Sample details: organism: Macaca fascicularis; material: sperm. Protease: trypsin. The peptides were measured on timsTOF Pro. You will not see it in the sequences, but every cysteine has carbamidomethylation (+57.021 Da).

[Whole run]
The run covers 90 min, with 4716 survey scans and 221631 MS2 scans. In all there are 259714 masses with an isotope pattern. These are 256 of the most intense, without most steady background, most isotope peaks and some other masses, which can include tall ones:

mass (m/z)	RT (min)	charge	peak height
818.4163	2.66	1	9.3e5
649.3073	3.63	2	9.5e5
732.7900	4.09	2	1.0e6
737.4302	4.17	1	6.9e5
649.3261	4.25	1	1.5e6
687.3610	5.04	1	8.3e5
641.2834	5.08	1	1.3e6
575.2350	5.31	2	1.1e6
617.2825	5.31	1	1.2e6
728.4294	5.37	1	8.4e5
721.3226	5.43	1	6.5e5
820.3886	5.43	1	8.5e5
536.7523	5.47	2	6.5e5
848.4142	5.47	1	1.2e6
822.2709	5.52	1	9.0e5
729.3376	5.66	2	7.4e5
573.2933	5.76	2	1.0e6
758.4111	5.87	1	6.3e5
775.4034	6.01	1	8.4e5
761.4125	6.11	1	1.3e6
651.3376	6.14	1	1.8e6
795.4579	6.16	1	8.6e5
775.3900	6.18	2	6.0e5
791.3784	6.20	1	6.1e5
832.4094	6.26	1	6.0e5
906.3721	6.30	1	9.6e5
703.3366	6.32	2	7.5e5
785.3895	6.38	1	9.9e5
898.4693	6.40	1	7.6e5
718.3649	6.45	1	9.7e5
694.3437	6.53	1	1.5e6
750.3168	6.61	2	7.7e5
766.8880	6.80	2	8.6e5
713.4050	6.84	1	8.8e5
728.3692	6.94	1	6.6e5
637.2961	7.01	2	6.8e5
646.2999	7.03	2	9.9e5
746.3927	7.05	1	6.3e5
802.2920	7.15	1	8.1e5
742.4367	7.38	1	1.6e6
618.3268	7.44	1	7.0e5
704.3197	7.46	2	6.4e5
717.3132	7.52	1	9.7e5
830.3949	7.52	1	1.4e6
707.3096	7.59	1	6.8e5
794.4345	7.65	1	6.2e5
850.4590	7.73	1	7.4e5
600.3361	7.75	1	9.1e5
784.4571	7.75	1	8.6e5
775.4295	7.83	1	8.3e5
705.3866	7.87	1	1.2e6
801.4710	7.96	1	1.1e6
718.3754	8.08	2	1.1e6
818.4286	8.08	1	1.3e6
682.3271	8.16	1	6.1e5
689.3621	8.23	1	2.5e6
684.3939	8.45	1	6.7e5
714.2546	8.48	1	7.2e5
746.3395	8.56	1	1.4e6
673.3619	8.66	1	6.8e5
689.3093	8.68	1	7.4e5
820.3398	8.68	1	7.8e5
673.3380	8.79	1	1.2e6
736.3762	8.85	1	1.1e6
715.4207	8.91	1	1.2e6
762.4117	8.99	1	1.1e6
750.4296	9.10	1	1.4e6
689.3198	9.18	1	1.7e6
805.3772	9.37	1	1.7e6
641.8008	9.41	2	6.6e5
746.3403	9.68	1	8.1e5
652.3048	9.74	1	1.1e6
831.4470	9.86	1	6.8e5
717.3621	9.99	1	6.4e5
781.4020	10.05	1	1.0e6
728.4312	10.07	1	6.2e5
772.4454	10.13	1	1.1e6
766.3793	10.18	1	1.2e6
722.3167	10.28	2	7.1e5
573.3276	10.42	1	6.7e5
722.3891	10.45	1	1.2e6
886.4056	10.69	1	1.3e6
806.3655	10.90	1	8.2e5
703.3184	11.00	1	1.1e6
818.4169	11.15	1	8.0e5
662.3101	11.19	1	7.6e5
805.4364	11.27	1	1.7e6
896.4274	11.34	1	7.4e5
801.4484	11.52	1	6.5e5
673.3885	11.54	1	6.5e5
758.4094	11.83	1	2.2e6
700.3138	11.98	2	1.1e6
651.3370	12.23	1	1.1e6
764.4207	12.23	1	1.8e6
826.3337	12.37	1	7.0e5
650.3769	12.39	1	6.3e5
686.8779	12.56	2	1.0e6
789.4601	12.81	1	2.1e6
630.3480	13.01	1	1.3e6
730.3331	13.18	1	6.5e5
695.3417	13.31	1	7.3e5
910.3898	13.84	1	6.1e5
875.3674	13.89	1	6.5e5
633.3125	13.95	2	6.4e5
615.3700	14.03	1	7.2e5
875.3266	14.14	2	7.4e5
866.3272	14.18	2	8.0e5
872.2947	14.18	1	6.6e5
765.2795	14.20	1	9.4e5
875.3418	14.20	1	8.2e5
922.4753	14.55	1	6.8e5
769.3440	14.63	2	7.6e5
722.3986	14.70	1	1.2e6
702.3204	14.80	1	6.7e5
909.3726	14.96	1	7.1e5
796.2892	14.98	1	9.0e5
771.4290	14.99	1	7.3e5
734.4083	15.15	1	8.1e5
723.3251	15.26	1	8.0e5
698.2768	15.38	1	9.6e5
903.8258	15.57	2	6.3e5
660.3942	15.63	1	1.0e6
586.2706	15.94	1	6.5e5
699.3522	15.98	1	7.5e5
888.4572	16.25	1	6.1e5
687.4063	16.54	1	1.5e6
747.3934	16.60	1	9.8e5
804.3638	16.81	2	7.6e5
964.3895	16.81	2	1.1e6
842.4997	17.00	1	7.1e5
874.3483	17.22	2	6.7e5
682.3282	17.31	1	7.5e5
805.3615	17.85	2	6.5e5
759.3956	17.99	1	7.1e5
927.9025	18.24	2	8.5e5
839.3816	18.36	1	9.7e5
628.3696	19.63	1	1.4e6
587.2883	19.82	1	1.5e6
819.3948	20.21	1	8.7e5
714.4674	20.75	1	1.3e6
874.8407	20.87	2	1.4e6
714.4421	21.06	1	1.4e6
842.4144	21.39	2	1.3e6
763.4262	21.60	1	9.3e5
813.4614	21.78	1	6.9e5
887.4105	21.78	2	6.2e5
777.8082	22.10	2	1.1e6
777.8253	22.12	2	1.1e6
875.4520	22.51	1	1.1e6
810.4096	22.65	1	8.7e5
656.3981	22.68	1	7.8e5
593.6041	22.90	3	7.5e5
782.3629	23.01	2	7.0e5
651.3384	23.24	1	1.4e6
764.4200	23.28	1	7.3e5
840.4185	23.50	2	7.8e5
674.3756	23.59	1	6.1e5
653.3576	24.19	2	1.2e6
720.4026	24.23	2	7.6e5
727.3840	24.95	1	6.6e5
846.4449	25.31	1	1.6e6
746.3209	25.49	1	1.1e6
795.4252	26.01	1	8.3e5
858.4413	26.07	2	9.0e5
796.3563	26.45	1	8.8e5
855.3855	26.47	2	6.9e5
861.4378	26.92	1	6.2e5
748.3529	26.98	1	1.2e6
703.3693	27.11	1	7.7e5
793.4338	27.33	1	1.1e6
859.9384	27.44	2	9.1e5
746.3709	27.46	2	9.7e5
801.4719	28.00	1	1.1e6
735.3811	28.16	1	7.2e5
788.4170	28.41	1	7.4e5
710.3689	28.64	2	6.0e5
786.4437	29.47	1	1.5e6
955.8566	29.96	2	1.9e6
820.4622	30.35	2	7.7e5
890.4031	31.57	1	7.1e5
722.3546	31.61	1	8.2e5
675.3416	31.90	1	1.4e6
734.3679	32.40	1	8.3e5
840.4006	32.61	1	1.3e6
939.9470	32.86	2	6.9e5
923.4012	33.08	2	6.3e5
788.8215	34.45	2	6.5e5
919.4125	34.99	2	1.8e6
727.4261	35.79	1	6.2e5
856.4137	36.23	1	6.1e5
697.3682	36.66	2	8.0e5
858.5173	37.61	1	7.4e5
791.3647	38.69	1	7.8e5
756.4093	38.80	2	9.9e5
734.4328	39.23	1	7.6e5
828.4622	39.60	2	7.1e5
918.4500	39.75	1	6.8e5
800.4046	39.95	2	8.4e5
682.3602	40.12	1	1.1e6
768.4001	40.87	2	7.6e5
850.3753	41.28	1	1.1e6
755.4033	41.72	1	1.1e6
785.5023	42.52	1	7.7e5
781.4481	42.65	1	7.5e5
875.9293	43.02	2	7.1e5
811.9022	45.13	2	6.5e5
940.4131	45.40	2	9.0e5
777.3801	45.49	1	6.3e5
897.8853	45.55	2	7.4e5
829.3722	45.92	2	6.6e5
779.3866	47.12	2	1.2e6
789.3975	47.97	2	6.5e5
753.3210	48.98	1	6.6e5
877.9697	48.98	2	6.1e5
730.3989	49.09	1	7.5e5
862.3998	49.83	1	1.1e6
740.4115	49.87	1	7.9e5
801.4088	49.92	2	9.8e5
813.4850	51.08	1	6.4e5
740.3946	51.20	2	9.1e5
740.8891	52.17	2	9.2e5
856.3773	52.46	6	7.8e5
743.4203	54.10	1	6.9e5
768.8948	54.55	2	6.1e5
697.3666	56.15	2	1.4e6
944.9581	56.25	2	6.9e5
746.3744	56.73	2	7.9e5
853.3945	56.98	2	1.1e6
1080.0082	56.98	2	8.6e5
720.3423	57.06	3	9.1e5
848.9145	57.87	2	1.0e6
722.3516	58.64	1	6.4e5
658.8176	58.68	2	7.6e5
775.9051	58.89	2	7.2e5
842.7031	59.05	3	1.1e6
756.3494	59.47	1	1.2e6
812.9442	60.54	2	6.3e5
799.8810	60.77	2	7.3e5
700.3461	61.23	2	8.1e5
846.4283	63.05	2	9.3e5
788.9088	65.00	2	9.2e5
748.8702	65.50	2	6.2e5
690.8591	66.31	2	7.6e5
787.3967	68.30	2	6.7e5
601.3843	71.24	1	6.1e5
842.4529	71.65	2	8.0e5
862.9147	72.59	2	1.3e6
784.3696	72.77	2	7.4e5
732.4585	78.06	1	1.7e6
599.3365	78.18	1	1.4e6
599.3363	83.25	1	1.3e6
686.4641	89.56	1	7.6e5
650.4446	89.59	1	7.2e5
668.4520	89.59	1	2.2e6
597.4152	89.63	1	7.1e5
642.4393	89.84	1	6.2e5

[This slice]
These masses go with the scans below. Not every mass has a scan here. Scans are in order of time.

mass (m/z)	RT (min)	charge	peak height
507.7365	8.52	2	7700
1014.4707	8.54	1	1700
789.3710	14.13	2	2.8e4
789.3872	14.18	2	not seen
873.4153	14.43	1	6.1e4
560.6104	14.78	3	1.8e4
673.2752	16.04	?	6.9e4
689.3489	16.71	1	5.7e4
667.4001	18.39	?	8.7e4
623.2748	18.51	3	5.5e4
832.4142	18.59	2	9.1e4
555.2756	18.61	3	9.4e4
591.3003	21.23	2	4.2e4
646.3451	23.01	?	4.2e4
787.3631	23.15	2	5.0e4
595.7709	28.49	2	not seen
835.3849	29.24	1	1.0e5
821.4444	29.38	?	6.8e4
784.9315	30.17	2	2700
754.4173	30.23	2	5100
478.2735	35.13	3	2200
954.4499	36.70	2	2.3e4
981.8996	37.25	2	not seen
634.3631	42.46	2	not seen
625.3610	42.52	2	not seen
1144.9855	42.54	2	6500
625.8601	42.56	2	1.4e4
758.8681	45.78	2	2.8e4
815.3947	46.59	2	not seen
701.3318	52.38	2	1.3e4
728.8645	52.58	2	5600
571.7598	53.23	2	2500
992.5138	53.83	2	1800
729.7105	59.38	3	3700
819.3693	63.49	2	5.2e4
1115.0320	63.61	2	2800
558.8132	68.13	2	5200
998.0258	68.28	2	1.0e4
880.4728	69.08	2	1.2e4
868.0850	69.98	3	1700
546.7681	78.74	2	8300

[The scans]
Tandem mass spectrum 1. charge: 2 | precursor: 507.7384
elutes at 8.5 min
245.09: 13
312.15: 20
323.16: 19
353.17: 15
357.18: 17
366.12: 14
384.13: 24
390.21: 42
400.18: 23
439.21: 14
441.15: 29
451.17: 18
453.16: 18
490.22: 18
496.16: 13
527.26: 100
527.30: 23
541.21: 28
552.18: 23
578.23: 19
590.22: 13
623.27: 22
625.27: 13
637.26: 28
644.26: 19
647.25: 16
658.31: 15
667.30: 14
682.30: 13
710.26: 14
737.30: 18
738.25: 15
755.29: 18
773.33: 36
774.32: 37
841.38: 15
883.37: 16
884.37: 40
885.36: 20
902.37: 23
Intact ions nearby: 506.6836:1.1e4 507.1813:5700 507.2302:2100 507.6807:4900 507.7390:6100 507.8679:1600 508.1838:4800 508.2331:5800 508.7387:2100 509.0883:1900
Peptide call: LQDMHGWK (confidence 0.99)
Annotation:
y4: 527.26
y3: 390.21
y7-17: 884.37
y6: 773.33
int DMHG: 441.15
b3: 357.18
y7-18: 883.37
y5: 658.31
b5: 625.27
b6: 682.30

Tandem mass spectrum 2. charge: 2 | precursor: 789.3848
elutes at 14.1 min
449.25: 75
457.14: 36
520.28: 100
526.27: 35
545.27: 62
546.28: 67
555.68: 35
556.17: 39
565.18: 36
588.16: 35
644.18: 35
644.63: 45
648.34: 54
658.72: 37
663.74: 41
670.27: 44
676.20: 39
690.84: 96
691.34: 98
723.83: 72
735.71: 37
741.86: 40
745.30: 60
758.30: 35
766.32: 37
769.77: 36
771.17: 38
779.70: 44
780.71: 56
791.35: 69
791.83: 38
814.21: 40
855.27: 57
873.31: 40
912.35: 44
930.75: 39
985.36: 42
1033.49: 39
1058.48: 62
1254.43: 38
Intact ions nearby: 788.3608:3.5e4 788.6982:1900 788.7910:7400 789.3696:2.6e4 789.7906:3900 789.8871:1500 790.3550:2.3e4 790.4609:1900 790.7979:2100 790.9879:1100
Peptide call: PTHLAQQQEPWSR (confidence 0.60); else anything else (confidence 0.40)
Annotation:
b5: 520.28
b4: 449.25
y4: 545.27
y8: 1058.48
b6: 648.34
b9: 1033.49

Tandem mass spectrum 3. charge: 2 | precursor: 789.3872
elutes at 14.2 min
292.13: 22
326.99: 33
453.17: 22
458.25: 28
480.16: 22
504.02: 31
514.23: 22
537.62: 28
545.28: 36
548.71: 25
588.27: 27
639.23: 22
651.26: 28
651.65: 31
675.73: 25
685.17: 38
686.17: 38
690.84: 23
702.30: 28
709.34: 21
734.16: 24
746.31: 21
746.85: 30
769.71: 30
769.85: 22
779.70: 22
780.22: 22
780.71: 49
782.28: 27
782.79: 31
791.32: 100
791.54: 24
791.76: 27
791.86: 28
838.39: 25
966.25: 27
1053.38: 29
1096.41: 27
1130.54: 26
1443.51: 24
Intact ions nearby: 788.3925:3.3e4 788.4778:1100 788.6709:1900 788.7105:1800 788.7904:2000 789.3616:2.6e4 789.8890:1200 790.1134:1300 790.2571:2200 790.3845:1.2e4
Peptide call: PTHLAQQQEPWSR (confidence 0.60); else anything else (confidence 0.40)
Annotation:
y4: 545.28

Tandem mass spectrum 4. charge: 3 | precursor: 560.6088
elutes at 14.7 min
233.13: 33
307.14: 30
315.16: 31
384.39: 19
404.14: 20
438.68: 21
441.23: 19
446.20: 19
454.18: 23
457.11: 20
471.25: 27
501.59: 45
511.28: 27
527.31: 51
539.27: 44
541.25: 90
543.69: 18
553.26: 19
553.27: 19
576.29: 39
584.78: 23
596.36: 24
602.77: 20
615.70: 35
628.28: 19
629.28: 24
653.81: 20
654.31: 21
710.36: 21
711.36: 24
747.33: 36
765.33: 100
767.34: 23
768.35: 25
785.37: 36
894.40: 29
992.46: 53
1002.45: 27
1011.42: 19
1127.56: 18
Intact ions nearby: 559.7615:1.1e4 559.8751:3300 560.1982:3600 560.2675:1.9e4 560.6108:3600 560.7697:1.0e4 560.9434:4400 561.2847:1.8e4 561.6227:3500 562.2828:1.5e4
Peptide call: LM[Oxidation]ISNIVQHSPHCK (confidence 0.99)
Annotation:
y6: 765.33
y4: 541.25
y8: 992.46
p-64^3: 539.27
y6-18: 747.33
a2: 233.13
int ISN: 315.16
y2: 307.14
b5-64: 511.28
y11^2 M+1: 654.31
y7-17^2: 438.68
y12^2: 710.36
y11^2: 653.81
y5: 628.28
y9^2: 553.27

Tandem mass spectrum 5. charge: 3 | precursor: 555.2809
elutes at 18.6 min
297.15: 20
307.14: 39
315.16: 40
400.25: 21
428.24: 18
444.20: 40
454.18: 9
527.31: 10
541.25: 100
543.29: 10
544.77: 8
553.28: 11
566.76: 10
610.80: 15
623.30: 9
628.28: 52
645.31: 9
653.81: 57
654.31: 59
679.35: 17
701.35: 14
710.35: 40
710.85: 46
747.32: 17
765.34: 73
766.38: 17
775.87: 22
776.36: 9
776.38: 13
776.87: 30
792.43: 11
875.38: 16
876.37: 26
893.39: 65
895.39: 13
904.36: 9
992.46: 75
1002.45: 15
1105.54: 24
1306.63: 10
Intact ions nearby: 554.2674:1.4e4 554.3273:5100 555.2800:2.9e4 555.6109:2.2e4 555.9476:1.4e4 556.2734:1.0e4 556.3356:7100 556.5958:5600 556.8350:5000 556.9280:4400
Relative to scan 4, the neutral mass is about 15.98 Da lighter. The peaks in common include scan 4's y2, y4, y5, y6, y8, y9^2, y11^2 and y12^2.
Peptide call: LMISNIVQHSPHCK (confidence 0.99)
Annotation:
y4: 541.25
y8: 992.46
y6: 765.34
y7: 893.39
y11^2 M+1: 654.31
y11^2: 653.81
y5: 628.28
y12^2 M+1: 710.85
int ISN: 315.16
y12^2: 710.35
y3: 444.20
y2: 307.14
y7-17: 876.37
y9: 1105.54
y13^2: 775.87
int ISN-18: 297.15
int ISNI: 428.24
y6-18: 747.32
b12^2: 679.35
y7-18: 875.38
y12-18^2: 701.35
y9^2: 553.28
y11: 1306.63
y9-17^2: 544.77

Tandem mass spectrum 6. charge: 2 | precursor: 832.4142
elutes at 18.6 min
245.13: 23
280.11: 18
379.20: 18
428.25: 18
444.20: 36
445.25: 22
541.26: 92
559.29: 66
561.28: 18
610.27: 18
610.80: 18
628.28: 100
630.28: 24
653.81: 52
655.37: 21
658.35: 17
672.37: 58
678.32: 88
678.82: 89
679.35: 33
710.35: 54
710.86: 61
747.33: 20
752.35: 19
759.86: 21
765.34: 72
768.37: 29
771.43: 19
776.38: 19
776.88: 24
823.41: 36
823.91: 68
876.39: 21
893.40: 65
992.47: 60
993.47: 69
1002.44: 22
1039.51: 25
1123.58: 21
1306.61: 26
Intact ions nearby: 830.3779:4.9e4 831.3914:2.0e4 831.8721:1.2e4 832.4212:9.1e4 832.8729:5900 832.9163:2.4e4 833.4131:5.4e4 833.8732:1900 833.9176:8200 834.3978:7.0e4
Same neutral mass as scan 5, in a different charge state and at about the same time. The peaks in common include that scan's y4, y5, y6, y7, y8, y11, y11^2 and y12^2.
Peptide call: LMISNIVQHSPHCK (confidence 0.99)
Annotation:
y5: 628.28
y4: 541.26
y6: 765.34
y8 M+1: 993.47
p-17^2: 823.91
b5: 559.29
y7: 893.40
y12^2 M+1: 710.86
y8: 992.47
b6: 672.37
y12^2: 710.35
y11^2: 653.81
y3: 444.20
p-18^2: 823.41
b12^2: 679.35
y11: 1306.61
b2: 245.13
b4: 445.25
b10: 1123.58
y6-18: 747.33
b7: 771.43
y5-18: 610.27
int ISNI: 428.25

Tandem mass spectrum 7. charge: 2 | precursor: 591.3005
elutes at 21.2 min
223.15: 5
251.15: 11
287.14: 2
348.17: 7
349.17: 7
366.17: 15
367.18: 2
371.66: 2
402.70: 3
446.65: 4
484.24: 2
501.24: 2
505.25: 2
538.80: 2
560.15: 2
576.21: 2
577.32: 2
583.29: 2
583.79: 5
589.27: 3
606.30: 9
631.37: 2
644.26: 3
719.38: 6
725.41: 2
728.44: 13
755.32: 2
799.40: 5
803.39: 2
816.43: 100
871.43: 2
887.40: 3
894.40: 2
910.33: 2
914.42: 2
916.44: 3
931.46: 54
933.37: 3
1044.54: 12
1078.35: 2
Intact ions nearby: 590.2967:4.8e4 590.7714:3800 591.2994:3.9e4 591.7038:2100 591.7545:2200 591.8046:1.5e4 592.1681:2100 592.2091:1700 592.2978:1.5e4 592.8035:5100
Peptide call: HIDPLTGCLR (confidence 0.99)
Annotation:
y7: 816.43
y8: 931.46
b3: 366.17
y9: 1044.54
b2: 251.15
y5: 606.30
b3-18: 348.17
y6: 719.38
y7-17: 799.40
a2: 223.15
y5-17: 589.27
b8: 894.40
y4: 505.25
y8-17: 914.42

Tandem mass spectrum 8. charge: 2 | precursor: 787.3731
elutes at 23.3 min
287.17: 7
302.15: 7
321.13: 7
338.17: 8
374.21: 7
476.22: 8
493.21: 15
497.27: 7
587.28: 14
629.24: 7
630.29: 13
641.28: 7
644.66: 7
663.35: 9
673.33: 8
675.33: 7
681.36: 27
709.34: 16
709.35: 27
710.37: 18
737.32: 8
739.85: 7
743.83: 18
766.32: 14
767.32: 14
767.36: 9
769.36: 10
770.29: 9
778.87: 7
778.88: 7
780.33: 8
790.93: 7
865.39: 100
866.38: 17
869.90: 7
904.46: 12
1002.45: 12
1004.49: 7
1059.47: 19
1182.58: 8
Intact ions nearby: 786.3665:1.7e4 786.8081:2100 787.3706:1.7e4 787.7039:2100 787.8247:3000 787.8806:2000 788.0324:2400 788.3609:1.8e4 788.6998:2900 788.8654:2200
Peptide call: GGSLSLGHPFGATGCR (confidence 0.90)
Annotation:
y8: 865.39
b8: 709.35
a8: 681.36
y10: 1059.47
y4: 493.21
y12^2: 630.29
y9: 1002.45
b13: 1182.58
p-17^2: 778.87
b6-18: 497.27
int PFG: 302.15

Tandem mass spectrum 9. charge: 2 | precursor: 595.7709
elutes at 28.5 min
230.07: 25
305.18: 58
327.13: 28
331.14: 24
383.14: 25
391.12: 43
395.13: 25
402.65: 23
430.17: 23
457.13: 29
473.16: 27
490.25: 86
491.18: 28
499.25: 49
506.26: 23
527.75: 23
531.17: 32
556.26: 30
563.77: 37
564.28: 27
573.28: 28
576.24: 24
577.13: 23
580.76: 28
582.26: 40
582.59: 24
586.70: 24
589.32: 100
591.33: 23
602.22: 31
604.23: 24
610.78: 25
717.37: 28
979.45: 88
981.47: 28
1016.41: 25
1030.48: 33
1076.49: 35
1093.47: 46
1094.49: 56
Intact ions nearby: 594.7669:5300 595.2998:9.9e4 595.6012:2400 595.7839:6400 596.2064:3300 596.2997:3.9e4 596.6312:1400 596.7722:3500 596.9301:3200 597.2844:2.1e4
Peptide call: PNDM[Oxidation]QVGQTGK (confidence 0.99)
Annotation:
y6: 589.32
y9: 979.45
y5: 490.25
y3: 305.18
y10: 1093.47
int DM[Oxidation]Q: 391.12
b5: 602.22
b4-17: 457.13
b3: 327.13

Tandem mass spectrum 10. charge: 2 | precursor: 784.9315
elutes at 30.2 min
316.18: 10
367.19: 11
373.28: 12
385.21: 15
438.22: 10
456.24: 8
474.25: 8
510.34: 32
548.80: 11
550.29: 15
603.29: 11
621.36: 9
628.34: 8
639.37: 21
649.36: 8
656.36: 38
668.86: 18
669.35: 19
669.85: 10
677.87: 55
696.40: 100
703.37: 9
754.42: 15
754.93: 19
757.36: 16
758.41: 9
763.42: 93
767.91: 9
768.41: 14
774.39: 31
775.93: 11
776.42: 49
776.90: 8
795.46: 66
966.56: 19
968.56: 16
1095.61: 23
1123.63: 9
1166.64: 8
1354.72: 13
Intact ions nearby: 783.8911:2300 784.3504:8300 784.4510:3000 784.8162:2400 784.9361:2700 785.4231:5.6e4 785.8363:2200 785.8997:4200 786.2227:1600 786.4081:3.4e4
Peptide call: TLTSAEK[Carbamyl]VGEHILK (confidence 0.90)
Annotation:
y6: 696.40
y7: 795.46
y12^2: 677.87
p-17^2: 776.42
y4: 510.34
b7: 774.39
y9: 1095.61
y5: 639.37
y12-17^2: 669.35
y8: 966.56
y12-18^2: 668.86
b7-17: 757.36
b4-18: 385.21
y12: 1354.72
y3: 373.28
b6: 603.29
b3: 316.18
y5-18: 621.36
y10: 1166.64
b5-18: 456.24
b5: 474.25

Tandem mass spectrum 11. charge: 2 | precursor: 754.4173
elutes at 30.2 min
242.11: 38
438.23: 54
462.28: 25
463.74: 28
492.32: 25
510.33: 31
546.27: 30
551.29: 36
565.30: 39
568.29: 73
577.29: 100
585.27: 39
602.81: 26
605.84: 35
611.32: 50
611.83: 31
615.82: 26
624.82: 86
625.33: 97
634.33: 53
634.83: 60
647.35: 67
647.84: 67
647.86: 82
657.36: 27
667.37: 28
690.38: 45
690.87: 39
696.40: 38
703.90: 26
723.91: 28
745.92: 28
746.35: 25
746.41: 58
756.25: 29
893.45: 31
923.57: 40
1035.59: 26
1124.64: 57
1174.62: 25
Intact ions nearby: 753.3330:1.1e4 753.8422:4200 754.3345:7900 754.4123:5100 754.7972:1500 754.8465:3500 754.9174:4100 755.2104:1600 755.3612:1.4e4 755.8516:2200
Against scan 10, this peptide measures about 61.03 Da lighter. Shared peaks include that scan's y4 and y6. Shifted by that mass, divided by the ion's charge: scan 10's y12^2 to 647.35.
Peptide call: TLT[Dehydrated]SAEKVGEHILK (confidence 0.75); else TLTS[Dehydrated]AEKVGEHILK (confidence 0.10)
Annotation under the best match:
b12^2 M+1: 625.33
b12^2: 624.82
y12^2 M+1: 647.86
b11^2: 568.29
y12^2: 647.35
b5-18: 438.23
int T[Dehydrated]SA: 242.11
y6: 696.40
y11^2: 605.84
y4: 510.33
b12-18^2: 615.82
y13^2: 703.90
y8^2: 462.28
y4-18: 492.32

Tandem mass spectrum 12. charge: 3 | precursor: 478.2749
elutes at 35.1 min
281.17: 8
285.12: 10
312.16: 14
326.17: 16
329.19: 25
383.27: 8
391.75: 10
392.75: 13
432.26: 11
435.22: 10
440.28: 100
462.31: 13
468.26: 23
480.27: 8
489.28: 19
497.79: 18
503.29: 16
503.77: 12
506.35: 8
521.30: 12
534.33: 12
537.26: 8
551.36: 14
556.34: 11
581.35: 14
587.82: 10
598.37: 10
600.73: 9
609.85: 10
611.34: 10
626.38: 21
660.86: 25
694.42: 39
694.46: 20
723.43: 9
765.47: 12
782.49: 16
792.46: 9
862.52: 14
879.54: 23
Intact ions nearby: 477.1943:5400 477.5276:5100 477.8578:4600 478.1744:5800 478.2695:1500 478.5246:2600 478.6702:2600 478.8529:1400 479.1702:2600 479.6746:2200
Peptide call: PDIIDPAILRPGR (confidence 0.40); else PDILDPALLRPGR (confidence 0.40); else PDLLDPALLRPGR (confidence 0.10)
Annotation under the best match:
y8^2: 440.28
y6-17: 694.42
y3: 329.19
y8: 879.54
y4-17: 468.26
y9-17^2: 489.28
y9^2: 497.79
y7: 782.49
b3: 326.17
y8-17: 862.52
y3-17: 312.16
int PAILR: 551.36
y7-17: 765.47
y7^2: 391.75
y5: 598.37

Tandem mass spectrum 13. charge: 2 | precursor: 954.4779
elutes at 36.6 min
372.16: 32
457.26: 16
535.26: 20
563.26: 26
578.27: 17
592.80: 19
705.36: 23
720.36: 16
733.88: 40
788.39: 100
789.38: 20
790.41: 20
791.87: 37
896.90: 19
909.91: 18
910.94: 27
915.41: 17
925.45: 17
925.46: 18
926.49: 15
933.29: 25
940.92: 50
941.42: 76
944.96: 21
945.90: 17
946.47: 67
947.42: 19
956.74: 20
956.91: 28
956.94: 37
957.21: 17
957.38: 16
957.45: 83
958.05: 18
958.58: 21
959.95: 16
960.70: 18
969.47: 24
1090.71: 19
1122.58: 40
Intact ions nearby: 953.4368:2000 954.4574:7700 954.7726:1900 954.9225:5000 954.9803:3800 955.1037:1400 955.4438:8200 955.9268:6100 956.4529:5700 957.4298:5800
Peptide call: VNIN[Deamidated]GGAVSLGHPIGMSGAR (confidence 0.55); else VN[Deamidated]INGGAVSLGHPIGMSGAR (confidence 0.10); else anything else (confidence 0.35)
Annotation under the best match:
y8: 788.39
y16^2: 733.88
y15^2: 705.36
y9: 925.46
y6: 578.27
b10: 926.49

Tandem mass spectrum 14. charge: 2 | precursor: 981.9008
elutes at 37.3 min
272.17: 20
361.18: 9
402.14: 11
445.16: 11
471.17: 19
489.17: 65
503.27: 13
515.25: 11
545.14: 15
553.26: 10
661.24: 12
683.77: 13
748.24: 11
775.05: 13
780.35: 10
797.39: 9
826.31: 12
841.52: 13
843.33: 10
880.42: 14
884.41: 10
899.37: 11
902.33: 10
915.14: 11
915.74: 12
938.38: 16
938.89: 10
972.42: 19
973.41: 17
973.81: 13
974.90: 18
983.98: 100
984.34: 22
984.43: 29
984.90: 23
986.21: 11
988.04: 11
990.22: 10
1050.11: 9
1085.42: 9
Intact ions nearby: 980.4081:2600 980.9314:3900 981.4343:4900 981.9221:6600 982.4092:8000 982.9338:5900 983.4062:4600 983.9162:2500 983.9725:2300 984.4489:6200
Peptide call: SPCGSPCPATCSSLNDPR (confidence 0.50); else anything else (confidence 0.50)
Annotation:
b5: 489.17
y2: 272.17
b5-18: 471.17
p-17^2: 973.41
y17^2: 938.38
b4: 402.14

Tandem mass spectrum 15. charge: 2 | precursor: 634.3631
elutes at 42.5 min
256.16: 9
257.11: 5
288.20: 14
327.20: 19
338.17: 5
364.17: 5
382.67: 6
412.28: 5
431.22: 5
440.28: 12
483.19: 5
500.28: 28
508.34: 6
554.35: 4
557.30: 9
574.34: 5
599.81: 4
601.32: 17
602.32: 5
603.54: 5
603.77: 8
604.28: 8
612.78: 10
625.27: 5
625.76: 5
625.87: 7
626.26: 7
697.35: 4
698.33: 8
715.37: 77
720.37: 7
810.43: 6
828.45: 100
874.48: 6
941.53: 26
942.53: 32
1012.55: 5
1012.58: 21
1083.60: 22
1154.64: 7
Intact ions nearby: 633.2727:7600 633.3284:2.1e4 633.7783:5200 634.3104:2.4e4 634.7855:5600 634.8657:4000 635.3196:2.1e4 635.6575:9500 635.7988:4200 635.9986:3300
Peptide call: IAAAILNTPDLR (confidence 0.99)
Annotation:
y7: 828.45
y6: 715.37
y4: 500.28
y8: 941.53
y10: 1083.60
y9: 1012.58
b4: 327.20
y5: 601.32
y2: 288.20
b5: 440.28
b3: 256.16
y6-17: 698.33
y11: 1154.64
y7-18: 810.43
y6-18: 697.35

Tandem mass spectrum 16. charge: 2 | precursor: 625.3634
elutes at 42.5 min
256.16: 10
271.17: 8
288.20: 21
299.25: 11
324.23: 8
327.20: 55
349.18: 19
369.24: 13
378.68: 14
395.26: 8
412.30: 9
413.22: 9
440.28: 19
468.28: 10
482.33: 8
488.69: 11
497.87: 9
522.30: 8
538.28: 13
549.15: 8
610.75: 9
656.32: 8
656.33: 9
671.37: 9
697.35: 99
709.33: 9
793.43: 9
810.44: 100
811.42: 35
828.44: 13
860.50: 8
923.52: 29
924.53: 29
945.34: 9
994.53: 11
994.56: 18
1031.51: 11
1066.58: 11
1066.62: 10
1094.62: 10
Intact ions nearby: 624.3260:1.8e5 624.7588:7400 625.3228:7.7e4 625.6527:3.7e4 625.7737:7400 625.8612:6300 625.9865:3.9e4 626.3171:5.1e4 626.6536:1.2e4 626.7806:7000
Peptide call: IAAAILNT[Dehydrated]PDLR (confidence 0.20); else IAAAILNTPD[Dehydrated]LR (confidence 0.15); else anything else (confidence 0.65)
Annotation under the best match:
y7: 810.44
y6: 697.35
b4: 327.20
y8 M+1: 924.53
y8: 923.52
y2: 288.20
b5: 440.28
y6^2: 349.18
y9: 994.56
b3: 256.16
y7-17: 793.43
y2-17: 271.17

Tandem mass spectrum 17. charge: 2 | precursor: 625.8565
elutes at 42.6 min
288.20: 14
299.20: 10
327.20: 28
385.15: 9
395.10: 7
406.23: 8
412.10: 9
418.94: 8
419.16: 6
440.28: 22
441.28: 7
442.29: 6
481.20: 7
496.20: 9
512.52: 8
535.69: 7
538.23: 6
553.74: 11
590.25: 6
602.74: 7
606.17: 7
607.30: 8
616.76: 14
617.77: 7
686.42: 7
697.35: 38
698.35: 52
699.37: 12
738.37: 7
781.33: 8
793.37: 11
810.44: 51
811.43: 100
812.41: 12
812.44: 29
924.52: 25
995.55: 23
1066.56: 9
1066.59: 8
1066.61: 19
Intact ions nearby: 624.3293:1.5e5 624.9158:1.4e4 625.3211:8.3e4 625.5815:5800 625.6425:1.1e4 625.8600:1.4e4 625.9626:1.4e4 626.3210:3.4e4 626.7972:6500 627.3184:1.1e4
Relative to scan 15, this peptide measures about 17.01 Da lighter. Recurring here: scan 15's b4, b5 and y2. Moved by the same mass: scan 15's y6 to 698.35, y7 to 811.43, y8 to 924.52, y9 to 995.55, y10 to 1066.59.
Peptide call: IAAAILN[Ammonia-loss]TPDLR (confidence 0.70); else anything else (confidence 0.30)
Annotation:
y7: 811.43
y6: 698.35
b4: 327.20
y8: 924.52
y9: 995.55
b5: 440.28
y2: 288.20
a4: 299.20
y10: 1066.59

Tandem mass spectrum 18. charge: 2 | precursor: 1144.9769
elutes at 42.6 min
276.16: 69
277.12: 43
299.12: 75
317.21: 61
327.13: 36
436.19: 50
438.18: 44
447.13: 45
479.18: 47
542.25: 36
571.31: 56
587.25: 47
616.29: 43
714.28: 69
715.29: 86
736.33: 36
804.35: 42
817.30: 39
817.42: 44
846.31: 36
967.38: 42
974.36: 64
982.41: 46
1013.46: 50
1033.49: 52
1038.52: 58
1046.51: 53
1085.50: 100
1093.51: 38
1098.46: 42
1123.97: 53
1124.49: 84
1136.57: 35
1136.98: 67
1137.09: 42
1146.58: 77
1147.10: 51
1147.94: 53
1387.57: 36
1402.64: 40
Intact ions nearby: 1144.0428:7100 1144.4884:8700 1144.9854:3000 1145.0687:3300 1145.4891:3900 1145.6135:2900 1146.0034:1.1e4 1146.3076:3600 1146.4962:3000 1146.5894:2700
Peptide call: YYTSASGDEMVSLK[Carbamyl]DYCTR (confidence 0.40); else anything else (confidence 0.60)
Annotation:
y8: 1085.50
y2: 276.16
y5: 714.28
b9: 974.36
y3: 436.19
b2: 327.13

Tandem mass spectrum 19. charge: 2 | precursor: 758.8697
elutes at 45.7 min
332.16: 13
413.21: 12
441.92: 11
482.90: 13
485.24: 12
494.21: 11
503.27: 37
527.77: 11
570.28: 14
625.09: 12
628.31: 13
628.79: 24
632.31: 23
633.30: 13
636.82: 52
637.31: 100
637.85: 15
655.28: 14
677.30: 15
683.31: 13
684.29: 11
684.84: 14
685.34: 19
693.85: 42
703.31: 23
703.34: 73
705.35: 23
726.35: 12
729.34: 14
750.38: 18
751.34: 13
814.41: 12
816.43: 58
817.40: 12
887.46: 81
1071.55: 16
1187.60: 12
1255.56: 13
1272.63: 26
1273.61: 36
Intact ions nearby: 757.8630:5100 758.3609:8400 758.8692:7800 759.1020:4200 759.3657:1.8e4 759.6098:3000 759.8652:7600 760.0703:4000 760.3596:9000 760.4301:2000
Peptide call: VQVAGDMLPNSTER (confidence 0.45); else anything else (confidence 0.55)
Annotation:
y6: 703.34
y7: 816.43
b6: 570.28
b7-18: 683.31
b8: 814.41

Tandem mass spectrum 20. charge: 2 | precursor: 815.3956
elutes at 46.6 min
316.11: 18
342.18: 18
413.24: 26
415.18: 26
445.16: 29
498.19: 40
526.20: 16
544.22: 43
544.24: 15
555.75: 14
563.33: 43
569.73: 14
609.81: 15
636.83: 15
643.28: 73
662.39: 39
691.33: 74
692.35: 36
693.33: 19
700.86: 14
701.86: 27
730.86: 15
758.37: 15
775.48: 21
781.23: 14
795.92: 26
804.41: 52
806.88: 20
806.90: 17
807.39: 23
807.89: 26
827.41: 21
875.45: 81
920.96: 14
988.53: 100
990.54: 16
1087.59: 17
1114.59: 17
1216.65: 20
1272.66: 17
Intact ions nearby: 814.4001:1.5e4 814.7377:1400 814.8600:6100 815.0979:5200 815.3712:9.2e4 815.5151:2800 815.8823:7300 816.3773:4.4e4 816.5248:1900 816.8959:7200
Peptide call: NDQSASDHIVQFLR (confidence 0.99)
Annotation:
y4: 563.33
b5-18: 498.19
y5: 662.39
y12-17^2: 692.35
b4: 445.16
p-17^2 M+2: 807.89
p-17^2 M+1: 807.39
y6: 775.48
p-17^2: 806.88
y9: 1114.59
y11: 1272.66
y11^2: 636.83
y13^2: 758.37
y12^2: 700.86

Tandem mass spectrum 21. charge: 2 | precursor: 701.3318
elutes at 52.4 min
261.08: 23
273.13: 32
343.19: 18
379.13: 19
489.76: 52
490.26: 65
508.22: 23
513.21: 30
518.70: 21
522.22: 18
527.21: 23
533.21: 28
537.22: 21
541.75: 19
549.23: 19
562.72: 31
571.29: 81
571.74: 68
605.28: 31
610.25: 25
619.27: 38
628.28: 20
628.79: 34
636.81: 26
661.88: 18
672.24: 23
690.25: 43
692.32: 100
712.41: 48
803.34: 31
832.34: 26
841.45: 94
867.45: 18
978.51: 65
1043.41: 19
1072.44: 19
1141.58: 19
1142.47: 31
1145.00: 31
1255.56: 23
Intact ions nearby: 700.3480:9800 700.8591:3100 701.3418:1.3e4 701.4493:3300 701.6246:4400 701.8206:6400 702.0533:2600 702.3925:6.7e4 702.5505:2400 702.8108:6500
Peptide call: EMYHEIMHALK (confidence 0.99)
Annotation:
p-18^2: 692.32
y7: 841.45
y9^2: 571.29
b9^2: 571.74
y8: 978.51
y8^2: 489.76
y6: 712.41
b5: 690.25
b10-18^2: 619.27
b9-18^2: 562.72
b9: 1142.47
b6: 803.34
y10^2: 636.81
b8-18^2: 527.21
b5-18: 672.24
b10: 1255.56
b10^2: 628.28
y9: 1141.58

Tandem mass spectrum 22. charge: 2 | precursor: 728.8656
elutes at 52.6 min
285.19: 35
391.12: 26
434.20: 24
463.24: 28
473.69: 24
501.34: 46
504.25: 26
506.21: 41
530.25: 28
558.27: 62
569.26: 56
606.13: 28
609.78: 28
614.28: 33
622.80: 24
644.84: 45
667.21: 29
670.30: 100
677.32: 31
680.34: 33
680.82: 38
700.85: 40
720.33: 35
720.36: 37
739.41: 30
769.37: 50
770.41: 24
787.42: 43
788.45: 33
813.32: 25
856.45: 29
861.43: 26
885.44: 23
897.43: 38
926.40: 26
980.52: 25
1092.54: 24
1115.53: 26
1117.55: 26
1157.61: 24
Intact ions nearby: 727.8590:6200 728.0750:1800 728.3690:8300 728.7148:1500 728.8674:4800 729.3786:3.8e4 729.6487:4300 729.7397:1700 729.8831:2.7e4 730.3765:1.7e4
Peptide call: VLEAFQVTHPCR (confidence 0.99)
Annotation:
y5: 670.30
y9^2: 558.27
y4: 569.26
y6: 769.37
b7: 787.42
y7: 897.43
p-17^2: 720.36
y10-17^2: 614.28
y9: 1115.53
y10^2: 622.80
b7-17: 770.41

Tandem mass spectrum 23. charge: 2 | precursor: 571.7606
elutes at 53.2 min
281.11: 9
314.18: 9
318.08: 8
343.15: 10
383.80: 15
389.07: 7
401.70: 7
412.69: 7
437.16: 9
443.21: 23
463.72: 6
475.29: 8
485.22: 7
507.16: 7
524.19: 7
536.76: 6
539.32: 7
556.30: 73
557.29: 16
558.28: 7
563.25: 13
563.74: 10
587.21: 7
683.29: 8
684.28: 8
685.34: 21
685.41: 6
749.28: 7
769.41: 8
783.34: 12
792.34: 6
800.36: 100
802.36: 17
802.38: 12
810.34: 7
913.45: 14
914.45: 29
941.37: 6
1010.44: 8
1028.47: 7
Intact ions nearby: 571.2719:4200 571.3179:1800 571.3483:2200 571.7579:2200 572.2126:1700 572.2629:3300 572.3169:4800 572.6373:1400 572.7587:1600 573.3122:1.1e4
Peptide call: NDLDELMHR (confidence 0.99)
Annotation:
y6: 800.36
y4: 556.30
y3: 443.21
y5: 685.34
y7: 913.45
p-17^2: 563.25
y6-17: 783.34
b3: 343.15
y8: 1028.47

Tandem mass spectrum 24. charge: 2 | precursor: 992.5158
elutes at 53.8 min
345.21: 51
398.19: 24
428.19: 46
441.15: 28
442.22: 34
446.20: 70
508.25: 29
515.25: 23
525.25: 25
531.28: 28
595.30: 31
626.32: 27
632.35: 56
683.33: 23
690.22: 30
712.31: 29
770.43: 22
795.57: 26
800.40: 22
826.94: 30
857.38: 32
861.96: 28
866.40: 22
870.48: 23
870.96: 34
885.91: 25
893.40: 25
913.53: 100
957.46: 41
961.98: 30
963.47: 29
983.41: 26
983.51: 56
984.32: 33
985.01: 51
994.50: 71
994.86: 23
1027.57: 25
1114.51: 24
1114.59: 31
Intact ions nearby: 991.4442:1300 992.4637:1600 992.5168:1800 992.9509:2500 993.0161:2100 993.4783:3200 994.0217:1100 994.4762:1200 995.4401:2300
Peptide call: MLSNPVDLSNPAIISSTPK (confidence 0.90)
Annotation:
y9: 913.53
b4: 446.20
y6: 632.35
p-18^2: 983.51
y3: 345.21
b4-18: 428.19
b9: 957.46
y11: 1114.59
y16^2: 826.94
y17-17^2: 861.96
b5-18: 525.25
y10: 1027.57
y17^2: 870.48

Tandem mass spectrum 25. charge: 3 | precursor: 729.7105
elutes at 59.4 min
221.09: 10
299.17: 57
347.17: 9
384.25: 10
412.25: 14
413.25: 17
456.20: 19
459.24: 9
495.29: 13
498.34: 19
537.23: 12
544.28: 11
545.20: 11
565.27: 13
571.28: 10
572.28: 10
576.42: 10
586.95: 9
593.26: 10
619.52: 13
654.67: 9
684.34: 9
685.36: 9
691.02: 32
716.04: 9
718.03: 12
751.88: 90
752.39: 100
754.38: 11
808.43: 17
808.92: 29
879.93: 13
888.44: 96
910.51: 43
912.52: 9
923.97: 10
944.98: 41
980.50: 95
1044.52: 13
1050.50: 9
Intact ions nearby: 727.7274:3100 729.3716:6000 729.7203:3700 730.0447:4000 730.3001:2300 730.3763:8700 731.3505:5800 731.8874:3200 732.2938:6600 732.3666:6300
Peptide call: VQALCLPETQHPEWPLLR (confidence 0.90)
Annotation:
y12^2 M+1: 752.39
y14^2: 888.44
y16^2: 980.50
y12^2: 751.88
b3: 299.17
y7: 910.51
y15^2: 944.98
int PETQ: 456.20
y4: 498.34
y13^2: 808.43
b4: 412.25
y14-17^2: 879.93
y17^2: 1044.52
y3-17: 384.25
int PETQH: 593.26
b5: 572.28
b6: 685.36

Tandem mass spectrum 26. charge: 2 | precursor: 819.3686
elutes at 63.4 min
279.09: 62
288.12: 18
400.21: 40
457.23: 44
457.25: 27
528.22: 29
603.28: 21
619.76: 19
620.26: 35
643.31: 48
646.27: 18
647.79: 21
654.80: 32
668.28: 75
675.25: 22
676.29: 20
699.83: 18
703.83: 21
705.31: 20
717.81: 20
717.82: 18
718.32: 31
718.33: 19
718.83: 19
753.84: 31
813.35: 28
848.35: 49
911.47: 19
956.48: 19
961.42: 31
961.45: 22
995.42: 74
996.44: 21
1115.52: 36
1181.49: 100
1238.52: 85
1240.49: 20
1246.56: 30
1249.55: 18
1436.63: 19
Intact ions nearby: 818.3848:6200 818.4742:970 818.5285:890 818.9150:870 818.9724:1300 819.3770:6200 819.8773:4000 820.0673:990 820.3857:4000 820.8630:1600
Peptide call: DYLMSTHFWGPVAN (confidence 0.99)
Annotation:
b9: 1181.49
b10: 1238.52
b11^2: 668.28
b8: 995.42
b2: 279.09
b7: 848.35
y6: 643.31
y5: 457.23
y4: 400.21
y10: 1115.52
b12^2 M+1: 718.32
y11: 1246.56
b10^2: 619.76
b12^2: 717.82

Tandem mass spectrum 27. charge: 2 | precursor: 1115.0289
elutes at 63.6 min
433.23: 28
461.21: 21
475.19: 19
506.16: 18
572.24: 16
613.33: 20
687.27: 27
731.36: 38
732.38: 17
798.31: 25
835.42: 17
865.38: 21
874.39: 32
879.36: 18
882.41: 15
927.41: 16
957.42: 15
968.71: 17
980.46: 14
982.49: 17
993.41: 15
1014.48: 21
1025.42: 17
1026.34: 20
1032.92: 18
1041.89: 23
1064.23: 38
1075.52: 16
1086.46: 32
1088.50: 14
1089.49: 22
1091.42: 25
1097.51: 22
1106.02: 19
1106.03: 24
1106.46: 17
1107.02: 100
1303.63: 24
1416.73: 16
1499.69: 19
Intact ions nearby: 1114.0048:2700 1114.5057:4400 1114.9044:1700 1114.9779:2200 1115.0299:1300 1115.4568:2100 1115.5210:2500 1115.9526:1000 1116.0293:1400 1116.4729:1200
Peptide call: QNSNNQQIIDTLENELAER (confidence 0.60); else anything else (confidence 0.40)
Annotation:
y6: 731.36
p-18^2: 1106.03
b8: 927.41

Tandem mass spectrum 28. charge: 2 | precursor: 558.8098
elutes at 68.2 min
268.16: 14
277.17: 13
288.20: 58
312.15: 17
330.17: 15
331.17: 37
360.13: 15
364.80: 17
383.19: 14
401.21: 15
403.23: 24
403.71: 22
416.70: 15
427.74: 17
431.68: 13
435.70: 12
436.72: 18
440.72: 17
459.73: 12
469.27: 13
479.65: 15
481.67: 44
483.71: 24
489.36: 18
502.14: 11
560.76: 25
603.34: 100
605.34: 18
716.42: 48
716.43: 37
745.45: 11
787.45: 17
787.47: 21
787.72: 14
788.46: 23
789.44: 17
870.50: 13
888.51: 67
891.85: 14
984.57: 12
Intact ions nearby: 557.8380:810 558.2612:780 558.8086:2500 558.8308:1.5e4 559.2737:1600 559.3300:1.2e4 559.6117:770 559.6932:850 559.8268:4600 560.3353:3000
Peptide call: DLTAIISDLR (confidence 0.99)
Annotation:
y5: 603.34
y8: 888.51
y2: 288.20
y6: 716.43
y3: 403.23
y7: 787.47
b3-18: 312.15
b4: 401.21
b3: 330.17
b4-18: 383.19
y8-18: 870.50
y9-17: 984.57

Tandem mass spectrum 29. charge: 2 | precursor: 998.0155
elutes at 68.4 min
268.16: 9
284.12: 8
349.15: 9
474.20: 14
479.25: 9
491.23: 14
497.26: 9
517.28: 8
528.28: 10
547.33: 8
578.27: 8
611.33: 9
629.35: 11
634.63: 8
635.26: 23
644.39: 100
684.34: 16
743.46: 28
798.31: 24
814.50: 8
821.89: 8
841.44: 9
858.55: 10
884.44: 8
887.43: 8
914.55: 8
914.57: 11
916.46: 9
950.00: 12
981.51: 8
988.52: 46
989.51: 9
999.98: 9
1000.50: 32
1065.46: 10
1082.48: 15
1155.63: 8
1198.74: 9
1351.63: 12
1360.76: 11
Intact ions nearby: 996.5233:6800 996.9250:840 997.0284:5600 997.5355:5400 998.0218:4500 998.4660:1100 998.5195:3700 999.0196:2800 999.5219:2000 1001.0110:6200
Peptide call: EDNLYYGNLGIVPSSIIK (confidence 0.60); else anything else (confidence 0.40)
Annotation:
y6: 644.39
y7: 743.46
b6: 798.31
b5: 635.26
b9: 1082.48
b12: 1351.63
y13: 1360.76
p-17^2: 989.51
y5: 547.33

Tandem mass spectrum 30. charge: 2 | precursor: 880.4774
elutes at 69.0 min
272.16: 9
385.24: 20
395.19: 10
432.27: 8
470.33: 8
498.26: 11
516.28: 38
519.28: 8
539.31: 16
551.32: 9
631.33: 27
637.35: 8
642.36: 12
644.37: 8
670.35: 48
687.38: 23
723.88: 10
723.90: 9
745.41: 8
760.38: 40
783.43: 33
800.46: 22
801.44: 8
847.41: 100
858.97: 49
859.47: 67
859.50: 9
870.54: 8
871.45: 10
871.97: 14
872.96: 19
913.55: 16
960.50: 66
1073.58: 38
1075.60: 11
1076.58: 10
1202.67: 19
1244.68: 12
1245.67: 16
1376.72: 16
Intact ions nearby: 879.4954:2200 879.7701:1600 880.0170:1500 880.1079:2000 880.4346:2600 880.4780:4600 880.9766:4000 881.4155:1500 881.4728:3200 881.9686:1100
Peptide call: TGLLMK[Carbamyl]LLSEQQEVK (confidence 0.90)
Annotation:
y7: 847.41
y8: 960.50
b6-17: 670.35
y6: 760.38
y9: 1073.58
b5: 516.28
b7-17: 783.43
y5: 631.33
b6: 687.38
b7: 800.46
b4: 385.24
b8: 913.55
p-17^2: 871.97
y10: 1244.68
b3: 272.16
y13^2: 801.44

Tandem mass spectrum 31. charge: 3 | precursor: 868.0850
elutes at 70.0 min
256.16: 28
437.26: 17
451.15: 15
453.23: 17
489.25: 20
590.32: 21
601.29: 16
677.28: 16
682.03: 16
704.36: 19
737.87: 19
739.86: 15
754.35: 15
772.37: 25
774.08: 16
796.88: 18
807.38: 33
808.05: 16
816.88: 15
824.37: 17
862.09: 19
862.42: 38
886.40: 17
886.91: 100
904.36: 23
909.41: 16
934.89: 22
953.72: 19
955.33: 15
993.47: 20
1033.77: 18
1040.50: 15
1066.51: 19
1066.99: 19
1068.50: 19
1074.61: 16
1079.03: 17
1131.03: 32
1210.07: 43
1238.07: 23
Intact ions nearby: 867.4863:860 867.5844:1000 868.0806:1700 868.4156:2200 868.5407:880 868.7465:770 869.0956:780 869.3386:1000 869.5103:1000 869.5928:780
Peptide call: IAASQFNVPMLYFMGDKDGQLEK (confidence 0.30); else anything else (confidence 0.70)
Annotation:
p-17^3: 862.42
b3: 256.16
y13^2: 772.37
y18^2: 1066.51
p-18^3: 862.09
b6-17: 601.29

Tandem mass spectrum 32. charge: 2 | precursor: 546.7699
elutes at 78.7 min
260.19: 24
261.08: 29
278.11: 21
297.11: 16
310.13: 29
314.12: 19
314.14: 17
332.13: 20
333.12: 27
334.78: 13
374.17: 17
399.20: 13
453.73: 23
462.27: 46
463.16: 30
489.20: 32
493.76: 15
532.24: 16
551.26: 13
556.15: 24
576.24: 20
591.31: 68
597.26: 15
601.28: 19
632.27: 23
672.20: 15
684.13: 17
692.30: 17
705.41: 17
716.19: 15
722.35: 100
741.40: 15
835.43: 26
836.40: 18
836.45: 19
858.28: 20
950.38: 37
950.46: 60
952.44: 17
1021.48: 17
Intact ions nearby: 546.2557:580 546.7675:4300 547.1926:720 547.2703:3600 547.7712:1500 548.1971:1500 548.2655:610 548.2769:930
Peptide call: AADIMEAMLK (confidence 0.99)
Annotation:
y6: 722.35
y5: 591.31
y8: 950.46
y4: 462.27
int MEAM: 463.16
y7: 835.43
y2: 260.19
int IME: 374.17

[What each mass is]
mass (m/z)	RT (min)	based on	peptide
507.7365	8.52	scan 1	LQDMHGWK
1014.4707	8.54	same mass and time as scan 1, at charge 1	LQDMHGWK
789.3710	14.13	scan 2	PTHLAQQQEPWSR (uncertain)
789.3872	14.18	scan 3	PTHLAQQQEPWSR (uncertain)
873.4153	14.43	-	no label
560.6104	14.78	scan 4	LM[Oxidation]ISNIVQHSPHCK
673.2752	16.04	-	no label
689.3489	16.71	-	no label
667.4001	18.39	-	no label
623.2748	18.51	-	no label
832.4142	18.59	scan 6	LMISNIVQHSPHCK
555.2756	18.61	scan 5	LMISNIVQHSPHCK
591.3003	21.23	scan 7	HIDPLTGCLR
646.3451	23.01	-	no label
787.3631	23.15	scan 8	GGSLSLGHPFGATGCR
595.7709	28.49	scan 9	PNDM[Oxidation]QVGQTGK
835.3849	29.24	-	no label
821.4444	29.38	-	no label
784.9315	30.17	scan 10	TLTSAEK[Carbamyl]VGEHILK
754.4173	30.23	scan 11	TLT[Dehydrated]SAEKVGEHILK (site uncertain)
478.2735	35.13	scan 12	PDIIDPAILRPGR (I or L uncertain)
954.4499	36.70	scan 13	VNIN[Deamidated]GGAVSLGHPIGMSGAR (uncertain)
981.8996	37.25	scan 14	SPCGSPCPATCSSLNDPR (only a guess)
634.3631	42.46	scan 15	IAAAILNTPDLR
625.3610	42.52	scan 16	IAAAILNT[Dehydrated]PDLR (only a guess)
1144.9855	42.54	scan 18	YYTSASGDEMVSLK[Carbamyl]DYCTR (only a guess)
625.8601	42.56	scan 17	IAAAILN[Ammonia-loss]TPDLR (uncertain)
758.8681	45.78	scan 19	VQVAGDMLPNSTER (only a guess)
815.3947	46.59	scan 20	NDQSASDHIVQFLR
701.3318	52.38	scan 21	EMYHEIMHALK
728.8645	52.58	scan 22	VLEAFQVTHPCR
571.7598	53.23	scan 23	NDLDELMHR
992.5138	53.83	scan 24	MLSNPVDLSNPAIISSTPK
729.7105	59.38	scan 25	VQALCLPETQHPEWPLLR
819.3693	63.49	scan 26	DYLMSTHFWGPVAN
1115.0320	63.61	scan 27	QNSNNQQIIDTLENELAER (uncertain)
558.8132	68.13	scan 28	DLTAIISDLR
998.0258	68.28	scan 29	EDNLYYGNLGIVPSSIIK (uncertain)
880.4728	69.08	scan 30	TGLLMK[Carbamyl]LLSEQQEVK
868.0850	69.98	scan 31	IAASQFNVPMLYFMGDKDGQLEK (only a guess)
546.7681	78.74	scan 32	AADIMEAMLK